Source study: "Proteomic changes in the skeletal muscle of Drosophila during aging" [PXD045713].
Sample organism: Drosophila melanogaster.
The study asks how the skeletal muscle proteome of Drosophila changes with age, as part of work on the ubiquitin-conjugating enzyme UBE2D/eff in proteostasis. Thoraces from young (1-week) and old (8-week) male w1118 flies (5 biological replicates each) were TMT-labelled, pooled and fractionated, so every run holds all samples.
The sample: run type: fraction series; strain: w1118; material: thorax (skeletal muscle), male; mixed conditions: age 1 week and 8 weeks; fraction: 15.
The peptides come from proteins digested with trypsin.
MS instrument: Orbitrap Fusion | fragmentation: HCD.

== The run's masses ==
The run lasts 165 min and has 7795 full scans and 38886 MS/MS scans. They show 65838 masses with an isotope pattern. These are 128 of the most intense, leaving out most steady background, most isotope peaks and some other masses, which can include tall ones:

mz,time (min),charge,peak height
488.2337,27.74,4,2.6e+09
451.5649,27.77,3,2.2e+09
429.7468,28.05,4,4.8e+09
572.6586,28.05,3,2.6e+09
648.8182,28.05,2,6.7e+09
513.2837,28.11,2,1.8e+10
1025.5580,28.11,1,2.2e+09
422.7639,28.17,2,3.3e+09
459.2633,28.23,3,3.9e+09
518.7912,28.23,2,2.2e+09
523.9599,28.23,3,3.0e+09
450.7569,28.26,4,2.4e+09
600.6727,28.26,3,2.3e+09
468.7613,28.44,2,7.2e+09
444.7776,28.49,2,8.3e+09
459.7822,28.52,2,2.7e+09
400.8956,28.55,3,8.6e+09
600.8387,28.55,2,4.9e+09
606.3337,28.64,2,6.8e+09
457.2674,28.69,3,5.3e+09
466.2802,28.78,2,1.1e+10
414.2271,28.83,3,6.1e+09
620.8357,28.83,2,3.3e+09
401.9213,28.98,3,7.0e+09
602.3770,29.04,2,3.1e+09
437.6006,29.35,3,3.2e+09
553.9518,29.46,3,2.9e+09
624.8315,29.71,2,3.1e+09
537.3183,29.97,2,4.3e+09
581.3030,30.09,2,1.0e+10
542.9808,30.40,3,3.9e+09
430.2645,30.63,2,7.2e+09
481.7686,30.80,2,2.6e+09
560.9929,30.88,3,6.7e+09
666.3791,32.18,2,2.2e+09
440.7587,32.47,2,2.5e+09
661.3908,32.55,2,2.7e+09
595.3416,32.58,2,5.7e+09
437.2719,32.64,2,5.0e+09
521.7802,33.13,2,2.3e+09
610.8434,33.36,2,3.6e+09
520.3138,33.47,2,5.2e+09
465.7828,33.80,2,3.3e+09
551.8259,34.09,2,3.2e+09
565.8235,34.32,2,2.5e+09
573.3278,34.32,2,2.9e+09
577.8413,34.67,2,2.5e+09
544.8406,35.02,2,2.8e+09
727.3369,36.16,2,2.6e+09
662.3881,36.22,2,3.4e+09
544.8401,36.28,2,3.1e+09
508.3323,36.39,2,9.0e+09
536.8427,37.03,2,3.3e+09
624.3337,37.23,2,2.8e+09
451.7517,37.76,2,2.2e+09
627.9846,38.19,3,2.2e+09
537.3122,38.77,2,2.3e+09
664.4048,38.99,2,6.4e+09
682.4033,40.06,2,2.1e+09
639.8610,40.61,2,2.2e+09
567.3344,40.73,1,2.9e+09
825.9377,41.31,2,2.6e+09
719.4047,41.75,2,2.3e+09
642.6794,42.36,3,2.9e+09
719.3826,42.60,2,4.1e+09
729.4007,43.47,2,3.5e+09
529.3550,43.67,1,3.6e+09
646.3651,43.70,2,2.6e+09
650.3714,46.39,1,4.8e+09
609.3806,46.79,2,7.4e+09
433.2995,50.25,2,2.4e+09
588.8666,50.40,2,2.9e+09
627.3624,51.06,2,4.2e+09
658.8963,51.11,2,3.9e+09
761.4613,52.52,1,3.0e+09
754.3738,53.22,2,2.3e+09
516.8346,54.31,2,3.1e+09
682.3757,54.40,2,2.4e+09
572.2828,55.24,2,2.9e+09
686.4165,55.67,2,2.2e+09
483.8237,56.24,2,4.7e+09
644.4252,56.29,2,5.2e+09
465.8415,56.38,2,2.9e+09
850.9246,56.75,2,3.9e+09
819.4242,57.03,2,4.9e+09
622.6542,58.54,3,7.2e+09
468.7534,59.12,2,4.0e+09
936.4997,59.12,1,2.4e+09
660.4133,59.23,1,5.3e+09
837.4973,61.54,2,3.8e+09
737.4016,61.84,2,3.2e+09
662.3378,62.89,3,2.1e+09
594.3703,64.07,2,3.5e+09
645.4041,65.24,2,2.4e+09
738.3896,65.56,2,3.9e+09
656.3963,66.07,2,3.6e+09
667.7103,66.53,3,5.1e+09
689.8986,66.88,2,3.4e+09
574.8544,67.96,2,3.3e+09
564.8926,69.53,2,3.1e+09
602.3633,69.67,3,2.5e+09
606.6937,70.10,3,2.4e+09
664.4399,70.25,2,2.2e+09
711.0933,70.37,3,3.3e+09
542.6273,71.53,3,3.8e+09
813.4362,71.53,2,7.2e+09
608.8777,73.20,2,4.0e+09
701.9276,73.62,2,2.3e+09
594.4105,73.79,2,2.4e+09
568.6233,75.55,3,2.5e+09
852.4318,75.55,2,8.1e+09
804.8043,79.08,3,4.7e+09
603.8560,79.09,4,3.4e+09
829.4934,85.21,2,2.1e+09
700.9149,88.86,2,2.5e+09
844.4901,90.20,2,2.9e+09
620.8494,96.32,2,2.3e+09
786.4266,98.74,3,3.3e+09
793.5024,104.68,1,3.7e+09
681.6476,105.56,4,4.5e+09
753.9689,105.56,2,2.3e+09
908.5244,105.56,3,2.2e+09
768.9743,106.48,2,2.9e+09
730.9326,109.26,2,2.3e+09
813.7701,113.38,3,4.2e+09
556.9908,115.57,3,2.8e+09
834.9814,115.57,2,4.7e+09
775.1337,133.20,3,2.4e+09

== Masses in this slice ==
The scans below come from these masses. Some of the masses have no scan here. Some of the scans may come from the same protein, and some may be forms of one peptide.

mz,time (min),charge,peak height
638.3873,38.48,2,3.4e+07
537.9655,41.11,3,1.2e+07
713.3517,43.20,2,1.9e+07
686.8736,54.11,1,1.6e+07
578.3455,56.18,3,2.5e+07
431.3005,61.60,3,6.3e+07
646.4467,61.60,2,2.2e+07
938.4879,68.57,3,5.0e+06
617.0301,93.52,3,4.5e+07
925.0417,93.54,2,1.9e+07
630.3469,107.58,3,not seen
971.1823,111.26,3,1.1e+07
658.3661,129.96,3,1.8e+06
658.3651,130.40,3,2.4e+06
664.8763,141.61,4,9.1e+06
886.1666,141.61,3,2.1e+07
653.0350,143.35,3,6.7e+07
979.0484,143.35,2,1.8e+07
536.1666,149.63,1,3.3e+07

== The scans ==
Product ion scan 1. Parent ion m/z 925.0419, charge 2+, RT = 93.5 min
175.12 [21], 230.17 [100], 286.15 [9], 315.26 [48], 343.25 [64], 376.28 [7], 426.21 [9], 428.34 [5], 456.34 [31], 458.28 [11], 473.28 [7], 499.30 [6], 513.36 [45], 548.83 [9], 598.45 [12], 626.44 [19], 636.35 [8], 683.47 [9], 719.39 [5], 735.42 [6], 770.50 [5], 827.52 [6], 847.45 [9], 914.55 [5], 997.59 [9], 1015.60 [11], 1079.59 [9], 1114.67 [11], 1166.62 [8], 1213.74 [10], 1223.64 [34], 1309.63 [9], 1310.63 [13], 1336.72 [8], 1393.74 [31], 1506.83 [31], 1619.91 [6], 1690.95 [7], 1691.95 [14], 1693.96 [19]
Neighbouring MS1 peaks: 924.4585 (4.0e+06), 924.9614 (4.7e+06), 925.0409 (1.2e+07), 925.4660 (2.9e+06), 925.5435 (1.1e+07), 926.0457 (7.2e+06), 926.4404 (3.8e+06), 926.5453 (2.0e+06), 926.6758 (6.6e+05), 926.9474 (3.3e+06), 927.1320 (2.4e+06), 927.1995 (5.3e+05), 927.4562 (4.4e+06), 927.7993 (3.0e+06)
Peptide call: (tmt)-ILGIGSGSTVVYAVQR, 0.99
From: ribose-5-phosphate isomerase (CG30410, A9UNB7)
Fragment annotation: 175.12 [y1] | 230.17 [cleaved tag] | 286.15 [y2-NH3] | 315.26 [a1] | 343.25 [b1] | 428.34 [a2] | 456.34 [b2] | 473.28 [y4] | 513.36 [b3] | 598.45 [a4] | 626.44 [b4] | 636.35 [y5] | 683.47 [b5] | 735.42 [y6] | 770.50 [b6] | 827.52 [b7] | 914.55 [b8] | 997.59 [b9-H2O] | 1015.60 [b9] | 1079.59 [y10] | 1114.67 [b10] | 1166.62 [y11] | 1213.74 [b11] | 1223.64 [y12] | 1336.72 [y13] | 1393.74 [y14] | 1506.83 [y15]

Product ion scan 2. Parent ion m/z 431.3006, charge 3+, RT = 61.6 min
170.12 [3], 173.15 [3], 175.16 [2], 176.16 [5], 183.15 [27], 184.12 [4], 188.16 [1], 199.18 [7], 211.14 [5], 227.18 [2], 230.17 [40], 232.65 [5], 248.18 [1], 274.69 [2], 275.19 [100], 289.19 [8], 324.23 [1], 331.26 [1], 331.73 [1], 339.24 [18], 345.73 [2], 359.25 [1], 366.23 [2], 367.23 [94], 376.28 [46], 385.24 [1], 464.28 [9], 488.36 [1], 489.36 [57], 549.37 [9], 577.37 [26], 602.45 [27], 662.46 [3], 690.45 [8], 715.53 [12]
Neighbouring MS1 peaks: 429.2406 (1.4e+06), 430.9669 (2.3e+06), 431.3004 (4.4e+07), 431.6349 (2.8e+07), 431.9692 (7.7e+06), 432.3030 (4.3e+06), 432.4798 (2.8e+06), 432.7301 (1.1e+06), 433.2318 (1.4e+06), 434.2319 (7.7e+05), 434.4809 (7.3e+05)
Peptide call: (tmt)-HPIIILK(tmt), 0.99
From: Longitudinals lacking protein-like (lolal, Q7KRI2)
Fragment annotation: 183.15 [int(PI-CO)] | 184.12 [b1^2] | 199.18 [int(II-CO)] | 211.14 [int(PI)] | 227.18 [int(II)] | 230.17 [cleaved tag] | 232.65 [b2^2] | 289.19 [b3^2] | 324.23 [int(PII)] | 339.24 [a1] | 345.73 [b4^2] | 359.25 [y1-NH3] | 367.23 [b1] | 376.28 [y1] | 464.28 [b2] | 489.36 [y2] | 549.37 [a3] | 577.37 [b3] | 602.45 [y3] | 662.46 [a4] | 690.45 [b4] | 715.53 [y4]

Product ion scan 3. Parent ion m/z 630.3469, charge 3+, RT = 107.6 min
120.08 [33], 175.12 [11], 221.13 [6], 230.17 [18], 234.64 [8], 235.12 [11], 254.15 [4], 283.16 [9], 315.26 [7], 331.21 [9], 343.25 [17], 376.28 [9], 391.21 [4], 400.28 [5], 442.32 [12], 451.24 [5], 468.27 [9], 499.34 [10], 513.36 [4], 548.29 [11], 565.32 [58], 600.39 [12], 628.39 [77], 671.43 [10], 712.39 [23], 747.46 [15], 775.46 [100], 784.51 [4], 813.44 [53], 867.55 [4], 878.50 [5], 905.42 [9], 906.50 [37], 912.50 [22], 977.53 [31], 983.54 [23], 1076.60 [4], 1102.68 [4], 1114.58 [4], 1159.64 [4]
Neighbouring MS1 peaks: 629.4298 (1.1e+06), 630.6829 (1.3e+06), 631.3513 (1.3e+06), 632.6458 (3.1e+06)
Peptide call: (tmt)-LVGEFMAVTFPHGVR, 0.99
From: Chloride channel protein 2 (ClC-a, Q9VGH7)
Fragment annotation: 120.08 [immonium F] | 175.12 [y1] | 230.17 [cleaved tag] | 234.64 [y4^2] | 235.12 [int(PH)] | 283.16 [y5^2] | 315.26 [a1] | 331.21 [y3] | 343.25 [b1] | 391.21 [int(PHGV)] | 442.32 [b2] | 451.24 [y4-NH3] | 468.27 [y4] | 499.34 [b3] | 548.29 [y5-NH3] | 565.32 [y5] | 600.39 [a4] | 628.39 [b4] | 712.39 [y6] | 747.46 [a5] | 775.46 [b5] | 813.44 [y7] | 878.50 [a6] | 906.50 [b6] | 912.50 [y8] | 977.53 [b7] | 983.54 [y9] | 1076.60 [b8] | 1114.58 [y10] | 1159.64 [b9-H2O]

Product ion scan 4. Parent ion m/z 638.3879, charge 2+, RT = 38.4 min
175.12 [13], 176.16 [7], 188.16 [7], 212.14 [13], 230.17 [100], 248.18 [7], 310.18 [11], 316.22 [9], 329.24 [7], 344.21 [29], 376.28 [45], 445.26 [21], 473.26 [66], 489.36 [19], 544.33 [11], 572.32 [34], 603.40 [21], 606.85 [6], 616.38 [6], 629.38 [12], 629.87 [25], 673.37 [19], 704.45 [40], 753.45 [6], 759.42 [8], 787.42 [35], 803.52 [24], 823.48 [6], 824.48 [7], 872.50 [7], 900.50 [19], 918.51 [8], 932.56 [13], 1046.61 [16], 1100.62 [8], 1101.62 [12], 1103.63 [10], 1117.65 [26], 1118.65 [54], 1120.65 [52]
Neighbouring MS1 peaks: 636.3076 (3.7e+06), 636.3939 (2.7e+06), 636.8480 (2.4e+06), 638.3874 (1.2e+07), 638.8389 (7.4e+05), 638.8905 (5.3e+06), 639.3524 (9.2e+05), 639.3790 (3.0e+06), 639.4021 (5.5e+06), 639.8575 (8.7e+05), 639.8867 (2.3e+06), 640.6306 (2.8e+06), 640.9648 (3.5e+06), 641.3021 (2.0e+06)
Peptide call: (tmt)-NEVTNLK(tmt), 0.99
From: Protein bicaudal D (BicD, P16568)
Fragment annotation: 230.17 [cleaved tag] | 316.22 [a1] | 344.21 [b1] | 376.28 [y1] | 445.26 [a2] | 473.26 [b2] | 489.36 [y2] | 544.33 [a3] | 572.32 [b3] | 603.40 [y3] | 629.38 [precursor-H2O^2] | 629.87 [precursor-NH3^2] | 673.37 [b4] | 704.45 [y4] | 759.42 [a5] | 787.42 [b5] | 803.52 [y5] | 872.50 [a6] | 900.50 [b6] | 932.56 [y6]

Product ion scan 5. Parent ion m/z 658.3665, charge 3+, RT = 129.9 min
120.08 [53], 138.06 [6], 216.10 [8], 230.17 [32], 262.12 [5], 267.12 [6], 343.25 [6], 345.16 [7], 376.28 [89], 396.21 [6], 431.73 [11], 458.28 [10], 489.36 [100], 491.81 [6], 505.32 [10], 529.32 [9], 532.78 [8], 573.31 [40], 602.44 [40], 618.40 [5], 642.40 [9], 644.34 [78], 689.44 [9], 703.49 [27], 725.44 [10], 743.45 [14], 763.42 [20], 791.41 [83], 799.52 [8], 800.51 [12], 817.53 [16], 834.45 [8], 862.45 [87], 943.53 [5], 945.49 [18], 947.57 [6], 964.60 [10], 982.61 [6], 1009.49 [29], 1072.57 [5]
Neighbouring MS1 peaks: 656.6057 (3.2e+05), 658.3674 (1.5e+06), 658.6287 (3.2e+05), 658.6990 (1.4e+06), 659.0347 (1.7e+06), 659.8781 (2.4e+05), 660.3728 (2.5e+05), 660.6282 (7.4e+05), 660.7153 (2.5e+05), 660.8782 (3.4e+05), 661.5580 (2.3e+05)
Peptide call: (tmt)-IDDAFAM(ox)FNTLLK(tmt), 0.99
From: AT21115p (GstD9-RA, E4NKK7)
Fragment annotation: 120.08 [immonium F] | 216.10 [int(NT)] | 230.17 [cleaved tag] | 262.12 [int(FN)] | 343.25 [b1] | 376.28 [y1] | 458.28 [b2] | 489.36 [y2] | 573.31 [b3] | 602.44 [y3] | 644.34 [b4] | 703.49 [y4] | 763.42 [a5] | 791.41 [b5] | 799.52 [y5-H2O] | 800.51 [y5-NH3] | 817.53 [y5] | 834.45 [a6] | 862.45 [b6] | 945.49 [b7-CH4SO] | 947.57 [y6-NH3] | 964.60 [y6] | 1009.49 [b7]

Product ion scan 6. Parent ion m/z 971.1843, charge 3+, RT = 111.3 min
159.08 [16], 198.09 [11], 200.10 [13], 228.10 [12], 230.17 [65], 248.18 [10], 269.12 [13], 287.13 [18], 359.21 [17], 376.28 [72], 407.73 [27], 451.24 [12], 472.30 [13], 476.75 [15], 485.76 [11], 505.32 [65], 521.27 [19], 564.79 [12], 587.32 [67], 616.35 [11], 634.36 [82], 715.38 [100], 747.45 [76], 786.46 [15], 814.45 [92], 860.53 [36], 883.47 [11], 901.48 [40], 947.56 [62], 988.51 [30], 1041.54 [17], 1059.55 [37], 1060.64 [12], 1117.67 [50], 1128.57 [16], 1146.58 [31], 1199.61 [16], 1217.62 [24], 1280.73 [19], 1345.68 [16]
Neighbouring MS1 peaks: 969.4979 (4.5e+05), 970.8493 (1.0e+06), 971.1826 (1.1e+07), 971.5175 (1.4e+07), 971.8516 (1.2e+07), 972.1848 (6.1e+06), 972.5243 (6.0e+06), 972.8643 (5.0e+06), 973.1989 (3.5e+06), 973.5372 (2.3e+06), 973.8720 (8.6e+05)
Peptide call: (tmt)-ELDQVSSASAQSAQYGLSLLEEK(tmt), 0.99
From: Protein bicaudal D (BicD, P16568)
Fragment annotation: 159.08 [int(SA)] | 200.10 [int(AQ)] | 230.17 [cleaved tag] | 269.12 [int(SAQ-H2O)] | 287.13 [int(SAQ)] | 359.21 [b1] | 376.28 [y1] | 472.30 [b2] | 505.32 [y2] | 587.32 [b3] | 616.35 [y3-H2O] | 634.36 [y3] | 715.38 [b4] | 747.45 [y4] | 786.46 [a5] | 814.45 [b5] | 860.53 [y5] | 883.47 [y14^2] | 901.48 [b6] | 947.56 [y6] | 988.51 [b7] | 1041.54 [b8-H2O] | 1059.55 [b8] | 1060.64 [y7] | 1117.67 [y8] | 1128.57 [b9-H2O] | 1146.58 [b9] | 1199.61 [b10-H2O] | 1217.62 [b10] | 1280.73 [y9] | 1345.68 [b11]

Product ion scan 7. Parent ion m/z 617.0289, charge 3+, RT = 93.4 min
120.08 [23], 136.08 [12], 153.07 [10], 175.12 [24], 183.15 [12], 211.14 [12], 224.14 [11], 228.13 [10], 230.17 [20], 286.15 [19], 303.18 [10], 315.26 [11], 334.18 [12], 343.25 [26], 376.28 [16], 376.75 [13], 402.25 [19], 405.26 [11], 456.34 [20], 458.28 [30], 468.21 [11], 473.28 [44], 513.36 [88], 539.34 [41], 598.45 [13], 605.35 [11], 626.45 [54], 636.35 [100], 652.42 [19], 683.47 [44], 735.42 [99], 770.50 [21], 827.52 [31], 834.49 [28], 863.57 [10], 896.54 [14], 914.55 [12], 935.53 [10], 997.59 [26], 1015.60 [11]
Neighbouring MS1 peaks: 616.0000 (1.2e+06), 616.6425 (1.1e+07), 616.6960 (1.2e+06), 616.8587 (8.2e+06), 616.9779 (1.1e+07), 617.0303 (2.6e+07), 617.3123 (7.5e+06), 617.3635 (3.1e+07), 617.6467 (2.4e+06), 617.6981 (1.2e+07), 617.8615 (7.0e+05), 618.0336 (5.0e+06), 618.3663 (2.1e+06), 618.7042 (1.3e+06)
Same neutral mass as scan 1, at another charge and at about the same time. The peaks in common include that scan's b6, b7, b8, b9, y1, y4, y5 and y6.
Peptide call: (tmt)-ILGIGSGSTVVYAVQR, 0.99
From: ribose-5-phosphate isomerase (CG30410, A9UNB7)
Fragment annotation: 136.08 [immonium Y] | 175.12 [y1] | 228.13 [int(VQ)] | 230.17 [cleaved tag] | 286.15 [y2-NH3] | 303.18 [y2] | 315.26 [a1] | 334.18 [int(VYA)] | 343.25 [b1] | 402.25 [y3] | 456.34 [b2] | 473.28 [y4] | 513.36 [b3] | 598.45 [a4] | 626.45 [b4] | 636.35 [y5] | 683.47 [b5] | 735.42 [y6] | 770.50 [b6] | 827.52 [b7] | 834.49 [y7] | 896.54 [b8-H2O] | 914.55 [b8] | 935.53 [y8] | 997.59 [b9-H2O] | 1015.60 [b9]

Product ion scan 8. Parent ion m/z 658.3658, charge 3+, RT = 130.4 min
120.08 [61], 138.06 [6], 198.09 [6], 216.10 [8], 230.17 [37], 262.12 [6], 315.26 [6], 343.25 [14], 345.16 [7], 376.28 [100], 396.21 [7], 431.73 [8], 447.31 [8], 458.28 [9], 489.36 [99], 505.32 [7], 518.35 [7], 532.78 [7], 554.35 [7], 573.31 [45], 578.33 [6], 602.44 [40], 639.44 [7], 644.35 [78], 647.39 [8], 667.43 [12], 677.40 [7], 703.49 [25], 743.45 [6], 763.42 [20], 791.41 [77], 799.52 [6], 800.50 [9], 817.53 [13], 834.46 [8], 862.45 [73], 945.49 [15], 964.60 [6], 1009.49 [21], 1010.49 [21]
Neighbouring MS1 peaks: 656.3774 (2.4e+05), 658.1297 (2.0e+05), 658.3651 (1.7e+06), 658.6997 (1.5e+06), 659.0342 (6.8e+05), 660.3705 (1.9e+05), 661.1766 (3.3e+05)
The same precursor as scan 5 and at about the same time. Shared peaks include scan 5's b6, b7, y1, y2, y3, y4, y5 and y6.
Peptide call: (tmt)-IDDAFAM(ox)FNTLLK(tmt), 0.99
From: AT21115p (GstD9-RA, E4NKK7)
Fragment annotation: 120.08 [immonium F] | 198.09 [int(NT-H2O)] | 216.10 [int(NT)] | 230.17 [cleaved tag] | 262.12 [int(FN)] | 315.26 [a1] | 343.25 [b1] | 376.28 [y1] | 458.28 [b2] | 489.36 [y2] | 573.31 [b3] | 602.44 [y3] | 644.35 [b4] | 703.49 [y4] | 763.42 [a5] | 791.41 [b5] | 799.52 [y5-H2O] | 800.50 [y5-NH3] | 817.53 [y5] | 834.46 [a6] | 862.45 [b6] | 945.49 [b7-CH4SO] | 964.60 [y6] | 1009.49 [b7] | 1010.49 [b7+i]

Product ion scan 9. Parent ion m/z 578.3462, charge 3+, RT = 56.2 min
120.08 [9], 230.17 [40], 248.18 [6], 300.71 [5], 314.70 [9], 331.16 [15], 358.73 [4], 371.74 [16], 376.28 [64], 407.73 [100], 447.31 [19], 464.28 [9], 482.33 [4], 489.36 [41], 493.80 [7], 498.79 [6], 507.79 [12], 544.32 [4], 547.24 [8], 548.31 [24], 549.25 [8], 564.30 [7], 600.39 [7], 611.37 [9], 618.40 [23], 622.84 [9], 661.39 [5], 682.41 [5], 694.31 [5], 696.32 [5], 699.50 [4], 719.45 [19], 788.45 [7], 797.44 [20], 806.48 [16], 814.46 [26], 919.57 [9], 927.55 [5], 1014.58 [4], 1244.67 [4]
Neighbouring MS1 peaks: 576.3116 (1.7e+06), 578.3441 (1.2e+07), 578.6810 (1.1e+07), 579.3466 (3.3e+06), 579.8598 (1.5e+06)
Peptide call: (tmt)-RLEADLSTELK(tmt), 0.99
From: Protein bicaudal D (BicD, P16568)
Fragment annotation: 230.17 [cleaved tag] | 314.70 [b3^2] | 376.28 [y1] | 407.73 [b5^2] | 464.28 [b6^2] | 482.33 [b2-NH3] | 489.36 [y2] | 498.79 [b7-H2O^2] | 507.79 [b7^2] | 544.32 [y8-H2O^2] | 600.39 [y3-H2O] | 611.37 [b3-NH3] | 618.40 [y3] | 622.84 [b9^2] | 682.41 [b4-NH3] | 719.45 [y4] | 797.44 [b5-NH3] | 806.48 [y5] | 814.46 [b5] | 919.57 [y6] | 927.55 [b6] | 1014.58 [b7] | 1244.67 [b9]

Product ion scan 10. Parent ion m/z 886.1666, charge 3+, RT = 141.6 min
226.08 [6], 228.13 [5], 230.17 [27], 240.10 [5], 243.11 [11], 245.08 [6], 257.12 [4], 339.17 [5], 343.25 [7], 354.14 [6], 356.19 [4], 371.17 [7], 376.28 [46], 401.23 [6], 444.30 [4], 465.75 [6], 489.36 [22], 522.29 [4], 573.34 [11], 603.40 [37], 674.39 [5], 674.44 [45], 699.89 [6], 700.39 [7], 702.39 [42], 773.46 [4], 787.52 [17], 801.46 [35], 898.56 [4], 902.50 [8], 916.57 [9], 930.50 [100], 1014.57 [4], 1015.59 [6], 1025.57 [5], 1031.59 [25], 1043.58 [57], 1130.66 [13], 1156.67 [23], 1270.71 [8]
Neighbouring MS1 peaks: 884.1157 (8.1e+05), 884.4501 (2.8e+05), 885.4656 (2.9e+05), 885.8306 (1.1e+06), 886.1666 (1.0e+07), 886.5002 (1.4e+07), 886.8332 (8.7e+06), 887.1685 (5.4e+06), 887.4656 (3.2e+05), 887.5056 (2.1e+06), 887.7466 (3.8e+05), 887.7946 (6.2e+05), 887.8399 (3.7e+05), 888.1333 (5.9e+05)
Peptide call: (tmt)-LTEEVELLNQQVDELANLK(tmt), 0.99
From: Protein bicaudal D (BicD, P16568)
Fragment annotation: 228.13 [int(LN)] | 230.17 [cleaved tag] | 243.11 [int(NQ)] | 245.08 [int(DE)] | 257.12 [int(QQ)] | 343.25 [b1] | 356.19 [int(LNQ)] | 371.17 [int(NQQ)] | 376.28 [y1] | 444.30 [b2] | 489.36 [y2] | 573.34 [b3] | 603.40 [y3] | 674.39 [a4] | 674.44 [y4] | 702.39 [b4] | 773.46 [a5] | 787.52 [y5] | 801.46 [b5] | 898.56 [y6-H2O] | 902.50 [a6] | 916.57 [y6] | 930.50 [b6] | 1014.57 [y7-NH3] | 1015.59 [a7] | 1025.57 [b7-H2O] | 1031.59 [y7] | 1043.58 [b7] | 1130.66 [y8] | 1156.67 [b8] | 1270.71 [b9]

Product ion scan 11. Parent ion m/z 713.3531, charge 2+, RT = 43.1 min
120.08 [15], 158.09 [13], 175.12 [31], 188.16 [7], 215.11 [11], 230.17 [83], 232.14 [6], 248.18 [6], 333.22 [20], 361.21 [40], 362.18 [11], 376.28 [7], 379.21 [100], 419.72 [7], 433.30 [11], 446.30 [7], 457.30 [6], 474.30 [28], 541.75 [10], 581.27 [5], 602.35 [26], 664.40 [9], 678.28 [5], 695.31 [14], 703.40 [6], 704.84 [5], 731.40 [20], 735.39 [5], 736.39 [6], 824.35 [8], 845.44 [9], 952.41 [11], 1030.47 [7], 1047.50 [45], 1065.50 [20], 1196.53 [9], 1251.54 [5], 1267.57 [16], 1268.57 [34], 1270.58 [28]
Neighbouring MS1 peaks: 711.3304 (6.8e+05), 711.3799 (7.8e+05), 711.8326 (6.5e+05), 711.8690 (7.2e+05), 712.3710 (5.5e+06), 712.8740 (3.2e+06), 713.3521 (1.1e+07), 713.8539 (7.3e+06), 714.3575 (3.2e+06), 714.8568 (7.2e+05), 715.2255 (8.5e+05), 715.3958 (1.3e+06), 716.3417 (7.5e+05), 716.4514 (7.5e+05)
Peptide call: (tmt)-MLQENSDFGR, 0.99
From: Protein bicaudal D (BicD, P16568)
Fragment annotation: 120.08 [immonium F] | 158.09 [y1-NH3] | 175.12 [y1] | 215.11 [y2-NH3] | 230.17 [cleaved tag] | 232.14 [y2] | 333.22 [a1] | 361.21 [b1] | 362.18 [y3-NH3] | 379.21 [y3] | 446.30 [a2] | 474.30 [b2] | 581.27 [y5] | 602.35 [b3] | 678.28 [y6-NH3] | 695.31 [y6] | 703.40 [a4] | 704.84 [precursor-NH3^2] | 731.40 [b4] | 824.35 [y7] | 845.44 [b5] | 952.41 [y8] | 1030.47 [b7-NH3] | 1047.50 [b7] | 1065.50 [y9]

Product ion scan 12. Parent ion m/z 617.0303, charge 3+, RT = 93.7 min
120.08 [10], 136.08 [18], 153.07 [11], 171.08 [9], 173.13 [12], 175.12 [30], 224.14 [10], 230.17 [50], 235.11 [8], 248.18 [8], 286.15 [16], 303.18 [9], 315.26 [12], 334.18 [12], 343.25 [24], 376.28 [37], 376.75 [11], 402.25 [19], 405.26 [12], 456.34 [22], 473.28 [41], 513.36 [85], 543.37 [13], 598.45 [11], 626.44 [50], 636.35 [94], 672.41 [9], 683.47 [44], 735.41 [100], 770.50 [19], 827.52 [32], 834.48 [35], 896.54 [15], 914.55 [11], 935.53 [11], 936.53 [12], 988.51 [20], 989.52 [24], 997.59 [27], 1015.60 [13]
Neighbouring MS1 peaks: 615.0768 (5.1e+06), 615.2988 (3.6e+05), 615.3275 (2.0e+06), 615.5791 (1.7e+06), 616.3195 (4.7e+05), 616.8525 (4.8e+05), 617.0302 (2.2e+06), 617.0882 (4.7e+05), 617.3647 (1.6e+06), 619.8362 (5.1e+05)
Same neutral mass as scan 1, in a different charge state and at about the same time. The peaks in common include that scan's b6, b7, b8, b9, y1, y4, y5 and y6.
Peptide call: (tmt)-ILGIGSGSTVVYAVQR, 0.99
From: ribose-5-phosphate isomerase (CG30410, A9UNB7)
Fragment annotation: 136.08 [immonium Y] | 175.12 [y1] | 230.17 [cleaved tag] | 235.11 [int(YA)] | 286.15 [y2-NH3] | 303.18 [y2] | 315.26 [a1] | 334.18 [int(VYA)] | 343.25 [b1] | 402.25 [y3] | 456.34 [b2] | 473.28 [y4] | 513.36 [b3] | 598.45 [a4] | 626.44 [b4] | 636.35 [y5] | 683.47 [b5] | 735.41 [y6] | 770.50 [b6] | 827.52 [b7] | 834.48 [y7] | 896.54 [b8-H2O] | 914.55 [b8] | 935.53 [y8] | 936.53 [y8+i] | 997.59 [b9-H2O] | 1015.60 [b9]

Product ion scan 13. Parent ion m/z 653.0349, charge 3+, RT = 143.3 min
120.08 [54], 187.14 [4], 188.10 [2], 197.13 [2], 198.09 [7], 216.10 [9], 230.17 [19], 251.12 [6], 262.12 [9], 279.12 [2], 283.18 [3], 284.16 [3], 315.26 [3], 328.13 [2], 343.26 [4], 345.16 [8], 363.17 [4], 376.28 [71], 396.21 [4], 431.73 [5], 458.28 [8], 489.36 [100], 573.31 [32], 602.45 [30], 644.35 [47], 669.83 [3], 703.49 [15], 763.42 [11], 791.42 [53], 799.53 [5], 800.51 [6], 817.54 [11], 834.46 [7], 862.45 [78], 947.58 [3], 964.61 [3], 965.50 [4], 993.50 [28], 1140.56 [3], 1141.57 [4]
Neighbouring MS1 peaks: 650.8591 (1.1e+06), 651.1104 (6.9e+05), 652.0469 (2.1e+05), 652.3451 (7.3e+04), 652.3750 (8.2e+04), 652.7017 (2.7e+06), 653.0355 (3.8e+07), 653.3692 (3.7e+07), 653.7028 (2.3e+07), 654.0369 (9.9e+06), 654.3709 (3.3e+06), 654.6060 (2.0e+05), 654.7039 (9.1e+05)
Compared with scan 8, the neutral mass is about 15.99 Da lighter. The peaks in common include scan 8's b5, b6, y1, y2, y3, y4, y5 and y6. Moved by the same mass: scan 8's b7 to 993.50.
Peptide call: (tmt)-IDDAFAMFNTLLK(tmt), 0.99
From: AT21115p (GstD9-RA, E4NKK7)
Fragment annotation: 120.08 [immonium F] | 188.10 [int(NT-CO)] | 198.09 [int(NT-H2O)] | 216.10 [int(NT)] | 230.17 [cleaved tag] | 251.12 [int(MF-CO)] | 262.12 [int(FN)] | 279.12 [int(MF)] | 315.26 [a1] | 343.26 [b1] | 345.16 [int(FNT-H2O)] | 363.17 [int(FNT)] | 376.28 [y1] | 458.28 [b2] | 489.36 [y2] | 573.31 [b3] | 602.45 [y3] | 644.35 [b4] | 703.49 [y4] | 763.42 [a5] | 791.42 [b5] | 799.53 [y5-H2O] | 800.51 [y5-NH3] | 817.54 [y5] | 834.46 [a6] | 862.45 [b6] | 947.58 [y6-NH3] | 964.61 [y6] | 965.50 [a7] | 993.50 [b7] | 1140.56 [b8] | 1141.57 [b8+i]

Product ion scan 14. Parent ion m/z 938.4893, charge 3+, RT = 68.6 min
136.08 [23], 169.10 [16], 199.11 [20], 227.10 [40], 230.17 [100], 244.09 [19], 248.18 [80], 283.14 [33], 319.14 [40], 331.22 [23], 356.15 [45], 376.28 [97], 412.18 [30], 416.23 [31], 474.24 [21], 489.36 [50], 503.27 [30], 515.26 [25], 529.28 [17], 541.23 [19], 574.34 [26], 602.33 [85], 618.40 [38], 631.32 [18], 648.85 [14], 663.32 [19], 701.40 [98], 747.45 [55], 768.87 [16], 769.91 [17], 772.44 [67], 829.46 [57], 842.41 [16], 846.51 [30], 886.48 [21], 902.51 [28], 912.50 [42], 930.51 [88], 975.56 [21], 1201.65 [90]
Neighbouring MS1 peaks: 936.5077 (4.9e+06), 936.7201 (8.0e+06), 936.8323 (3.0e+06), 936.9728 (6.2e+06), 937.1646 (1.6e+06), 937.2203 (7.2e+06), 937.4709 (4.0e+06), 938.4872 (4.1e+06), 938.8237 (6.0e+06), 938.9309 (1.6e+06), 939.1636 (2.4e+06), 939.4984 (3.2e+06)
Peptide call: (tmt)-ADSVVAGTPANEEAAPEEVEEIK(tmt), 0.99
From: Flightin (fln, P35554)
Fragment annotation: 169.10 [int(PA)] | 199.11 [int(TP)] | 227.10 [int(PE)] | 230.17 [cleaved tag] | 244.09 [int(NE)] | 283.14 [int(PAN)] | 356.15 [int(PEE)] | 376.28 [y1] | 412.18 [int(PANE)] | 416.23 [b2] | 489.36 [y2] | 503.27 [b3] | 541.23 [int(PANEE)] | 574.34 [a4] | 602.33 [b4] | 618.40 [y3] | 701.40 [b5] | 747.45 [y4] | 772.44 [b6] | 829.46 [b7] | 846.51 [y5] | 902.51 [a8] | 912.50 [b8-H2O] | 930.51 [b8] | 975.56 [y6] | 1201.65 [y8]

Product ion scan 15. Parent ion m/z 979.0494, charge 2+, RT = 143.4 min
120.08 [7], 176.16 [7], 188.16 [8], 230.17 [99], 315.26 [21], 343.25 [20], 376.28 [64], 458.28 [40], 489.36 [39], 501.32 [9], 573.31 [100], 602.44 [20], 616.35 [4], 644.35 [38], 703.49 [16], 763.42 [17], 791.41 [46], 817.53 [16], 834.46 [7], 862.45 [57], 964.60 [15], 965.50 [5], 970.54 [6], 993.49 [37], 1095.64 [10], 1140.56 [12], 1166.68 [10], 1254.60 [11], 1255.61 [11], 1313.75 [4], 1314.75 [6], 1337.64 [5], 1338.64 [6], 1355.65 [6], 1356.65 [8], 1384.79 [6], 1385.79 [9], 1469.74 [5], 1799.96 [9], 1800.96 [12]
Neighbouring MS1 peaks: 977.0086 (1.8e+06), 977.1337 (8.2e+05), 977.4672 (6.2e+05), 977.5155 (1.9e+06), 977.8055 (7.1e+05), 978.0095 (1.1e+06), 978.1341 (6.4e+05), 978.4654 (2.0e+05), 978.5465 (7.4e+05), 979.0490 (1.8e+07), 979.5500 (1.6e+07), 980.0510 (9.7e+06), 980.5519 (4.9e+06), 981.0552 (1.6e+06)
Same neutral mass as scan 13, at another charge and at about the same time. The peaks in common include that scan's b7, b8, y1, y2, y3, y4, y5 and y6.
Peptide call: (tmt)-IDDAFAMFNTLLK(tmt), 0.99
From: AT21115p (GstD9-RA, E4NKK7)
Fragment annotation: 120.08 [immonium F] | 230.17 [cleaved tag] | 315.26 [a1] | 343.25 [b1] | 376.28 [y1] | 458.28 [b2] | 489.36 [y2] | 573.31 [b3] | 602.44 [y3] | 616.35 [a4] | 644.35 [b4] | 703.49 [y4] | 763.42 [a5] | 791.41 [b5] | 817.53 [y5] | 834.46 [a6] | 862.45 [b6] | 964.60 [y6] | 965.50 [a7] | 970.54 [precursor-NH3^2] | 993.49 [b7] | 1095.64 [y7] | 1140.56 [b8] | 1166.68 [y8] | 1254.60 [b9] | 1255.61 [b9+i] | 1313.75 [y9] | 1314.75 [y9+i] | 1337.64 [b10-H2O] | 1338.64 [b10-H2O+i] | 1355.65 [b10] | 1356.65 [b10+i] | 1384.79 [y10] | 1385.79 [y10+i]

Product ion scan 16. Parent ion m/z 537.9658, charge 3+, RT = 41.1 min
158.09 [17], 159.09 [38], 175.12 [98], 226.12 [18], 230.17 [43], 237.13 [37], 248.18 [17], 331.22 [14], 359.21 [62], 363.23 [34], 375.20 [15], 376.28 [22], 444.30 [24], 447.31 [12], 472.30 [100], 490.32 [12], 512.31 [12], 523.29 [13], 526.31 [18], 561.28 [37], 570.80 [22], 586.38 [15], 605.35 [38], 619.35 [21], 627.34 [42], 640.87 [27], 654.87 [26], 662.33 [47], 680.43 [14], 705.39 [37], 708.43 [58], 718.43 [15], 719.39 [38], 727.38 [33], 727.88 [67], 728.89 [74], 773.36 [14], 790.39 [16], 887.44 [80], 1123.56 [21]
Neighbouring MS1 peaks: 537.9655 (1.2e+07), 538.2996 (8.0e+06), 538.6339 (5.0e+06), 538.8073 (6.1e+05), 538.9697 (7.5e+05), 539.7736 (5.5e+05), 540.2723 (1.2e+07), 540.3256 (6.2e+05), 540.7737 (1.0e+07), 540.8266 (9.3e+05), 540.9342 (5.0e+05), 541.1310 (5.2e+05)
Peptide call: (tmt)-EIPRPQTWAER, 0.99
From: Flightin (fln, P35554)
Fragment annotation: 158.09 [y1-NH3] | 159.09 [immonium W] | 175.12 [y1] | 226.12 [int(PQ)] | 230.17 [cleaved tag] | 331.22 [a1] | 359.21 [b1] | 363.23 [b4^2] | 375.20 [y3] | 444.30 [a2] | 472.30 [b2] | 526.31 [b7^2] | 561.28 [y4] | 570.80 [y9^2] | 619.35 [b8^2] | 627.34 [y10^2] | 654.87 [b9^2] | 662.33 [y5] | 708.43 [b4-NH3] | 719.39 [b10^2] | 773.36 [y6-NH3] | 790.39 [y6] | 887.44 [y7] | 1123.56 [y9-NH3]

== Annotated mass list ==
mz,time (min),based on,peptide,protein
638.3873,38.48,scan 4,(tmt)-NEVTNLK(tmt),BicD
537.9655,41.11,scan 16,(tmt)-EIPRPQTWAER,fln
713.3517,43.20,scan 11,(tmt)-MLQENSDFGR,BicD
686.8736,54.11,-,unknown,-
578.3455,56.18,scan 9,(tmt)-RLEADLSTELK(tmt),BicD
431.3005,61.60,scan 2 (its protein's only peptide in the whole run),(tmt)-HPIIILK(tmt),lolal (rests on one peptide)
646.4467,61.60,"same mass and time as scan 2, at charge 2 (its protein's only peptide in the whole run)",(tmt)-HPIIILK(tmt),lolal (rests on one peptide)
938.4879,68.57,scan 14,(tmt)-ADSVVAGTPANEEAAPEEVEEIK(tmt),fln
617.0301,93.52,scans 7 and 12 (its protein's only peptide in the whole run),(tmt)-ILGIGSGSTVVYAVQR,ribose-5-phosphate isomerase (A9UNB7) (rests on one peptide)
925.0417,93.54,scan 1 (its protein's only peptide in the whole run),(tmt)-ILGIGSGSTVVYAVQR,ribose-5-phosphate isomerase (A9UNB7) (rests on one peptide)
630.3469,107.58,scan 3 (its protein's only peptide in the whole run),(tmt)-LVGEFMAVTFPHGVR,ClC-a (rests on one peptide)
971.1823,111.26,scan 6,(tmt)-ELDQVSSASAQSAQYGLSLLEEK(tmt),BicD
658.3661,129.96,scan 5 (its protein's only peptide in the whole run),(tmt)-IDDAFAM(ox)FNTLLK(tmt),GstD9-RA (rests on one peptide)
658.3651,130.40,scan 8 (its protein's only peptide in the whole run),(tmt)-IDDAFAM(ox)FNTLLK(tmt),GstD9-RA (rests on one peptide)
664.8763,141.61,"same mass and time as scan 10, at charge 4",(tmt)-LTEEVELLNQQVDELANLK(tmt),BicD
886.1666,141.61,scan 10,(tmt)-LTEEVELLNQQVDELANLK(tmt),BicD
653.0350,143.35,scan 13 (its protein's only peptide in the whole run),(tmt)-IDDAFAMFNTLLK(tmt),GstD9-RA (rests on one peptide)
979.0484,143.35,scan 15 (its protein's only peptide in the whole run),(tmt)-IDDAFAMFNTLLK(tmt),GstD9-RA (rests on one peptide)
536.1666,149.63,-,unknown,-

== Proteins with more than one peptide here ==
- Scans 4, 6, 9, 10 and 11: 5 peptides of Protein bicaudal D (BicD, P16568). These scans cover residues 28-50, 138-147, 211-229, 299-309 and 449-455 of its 782 residues.
- Scans 14 and 16: 2 peptides of Flightin (fln, P35554). These scans cover residues 42-64 and 121-131 of its 182 residues.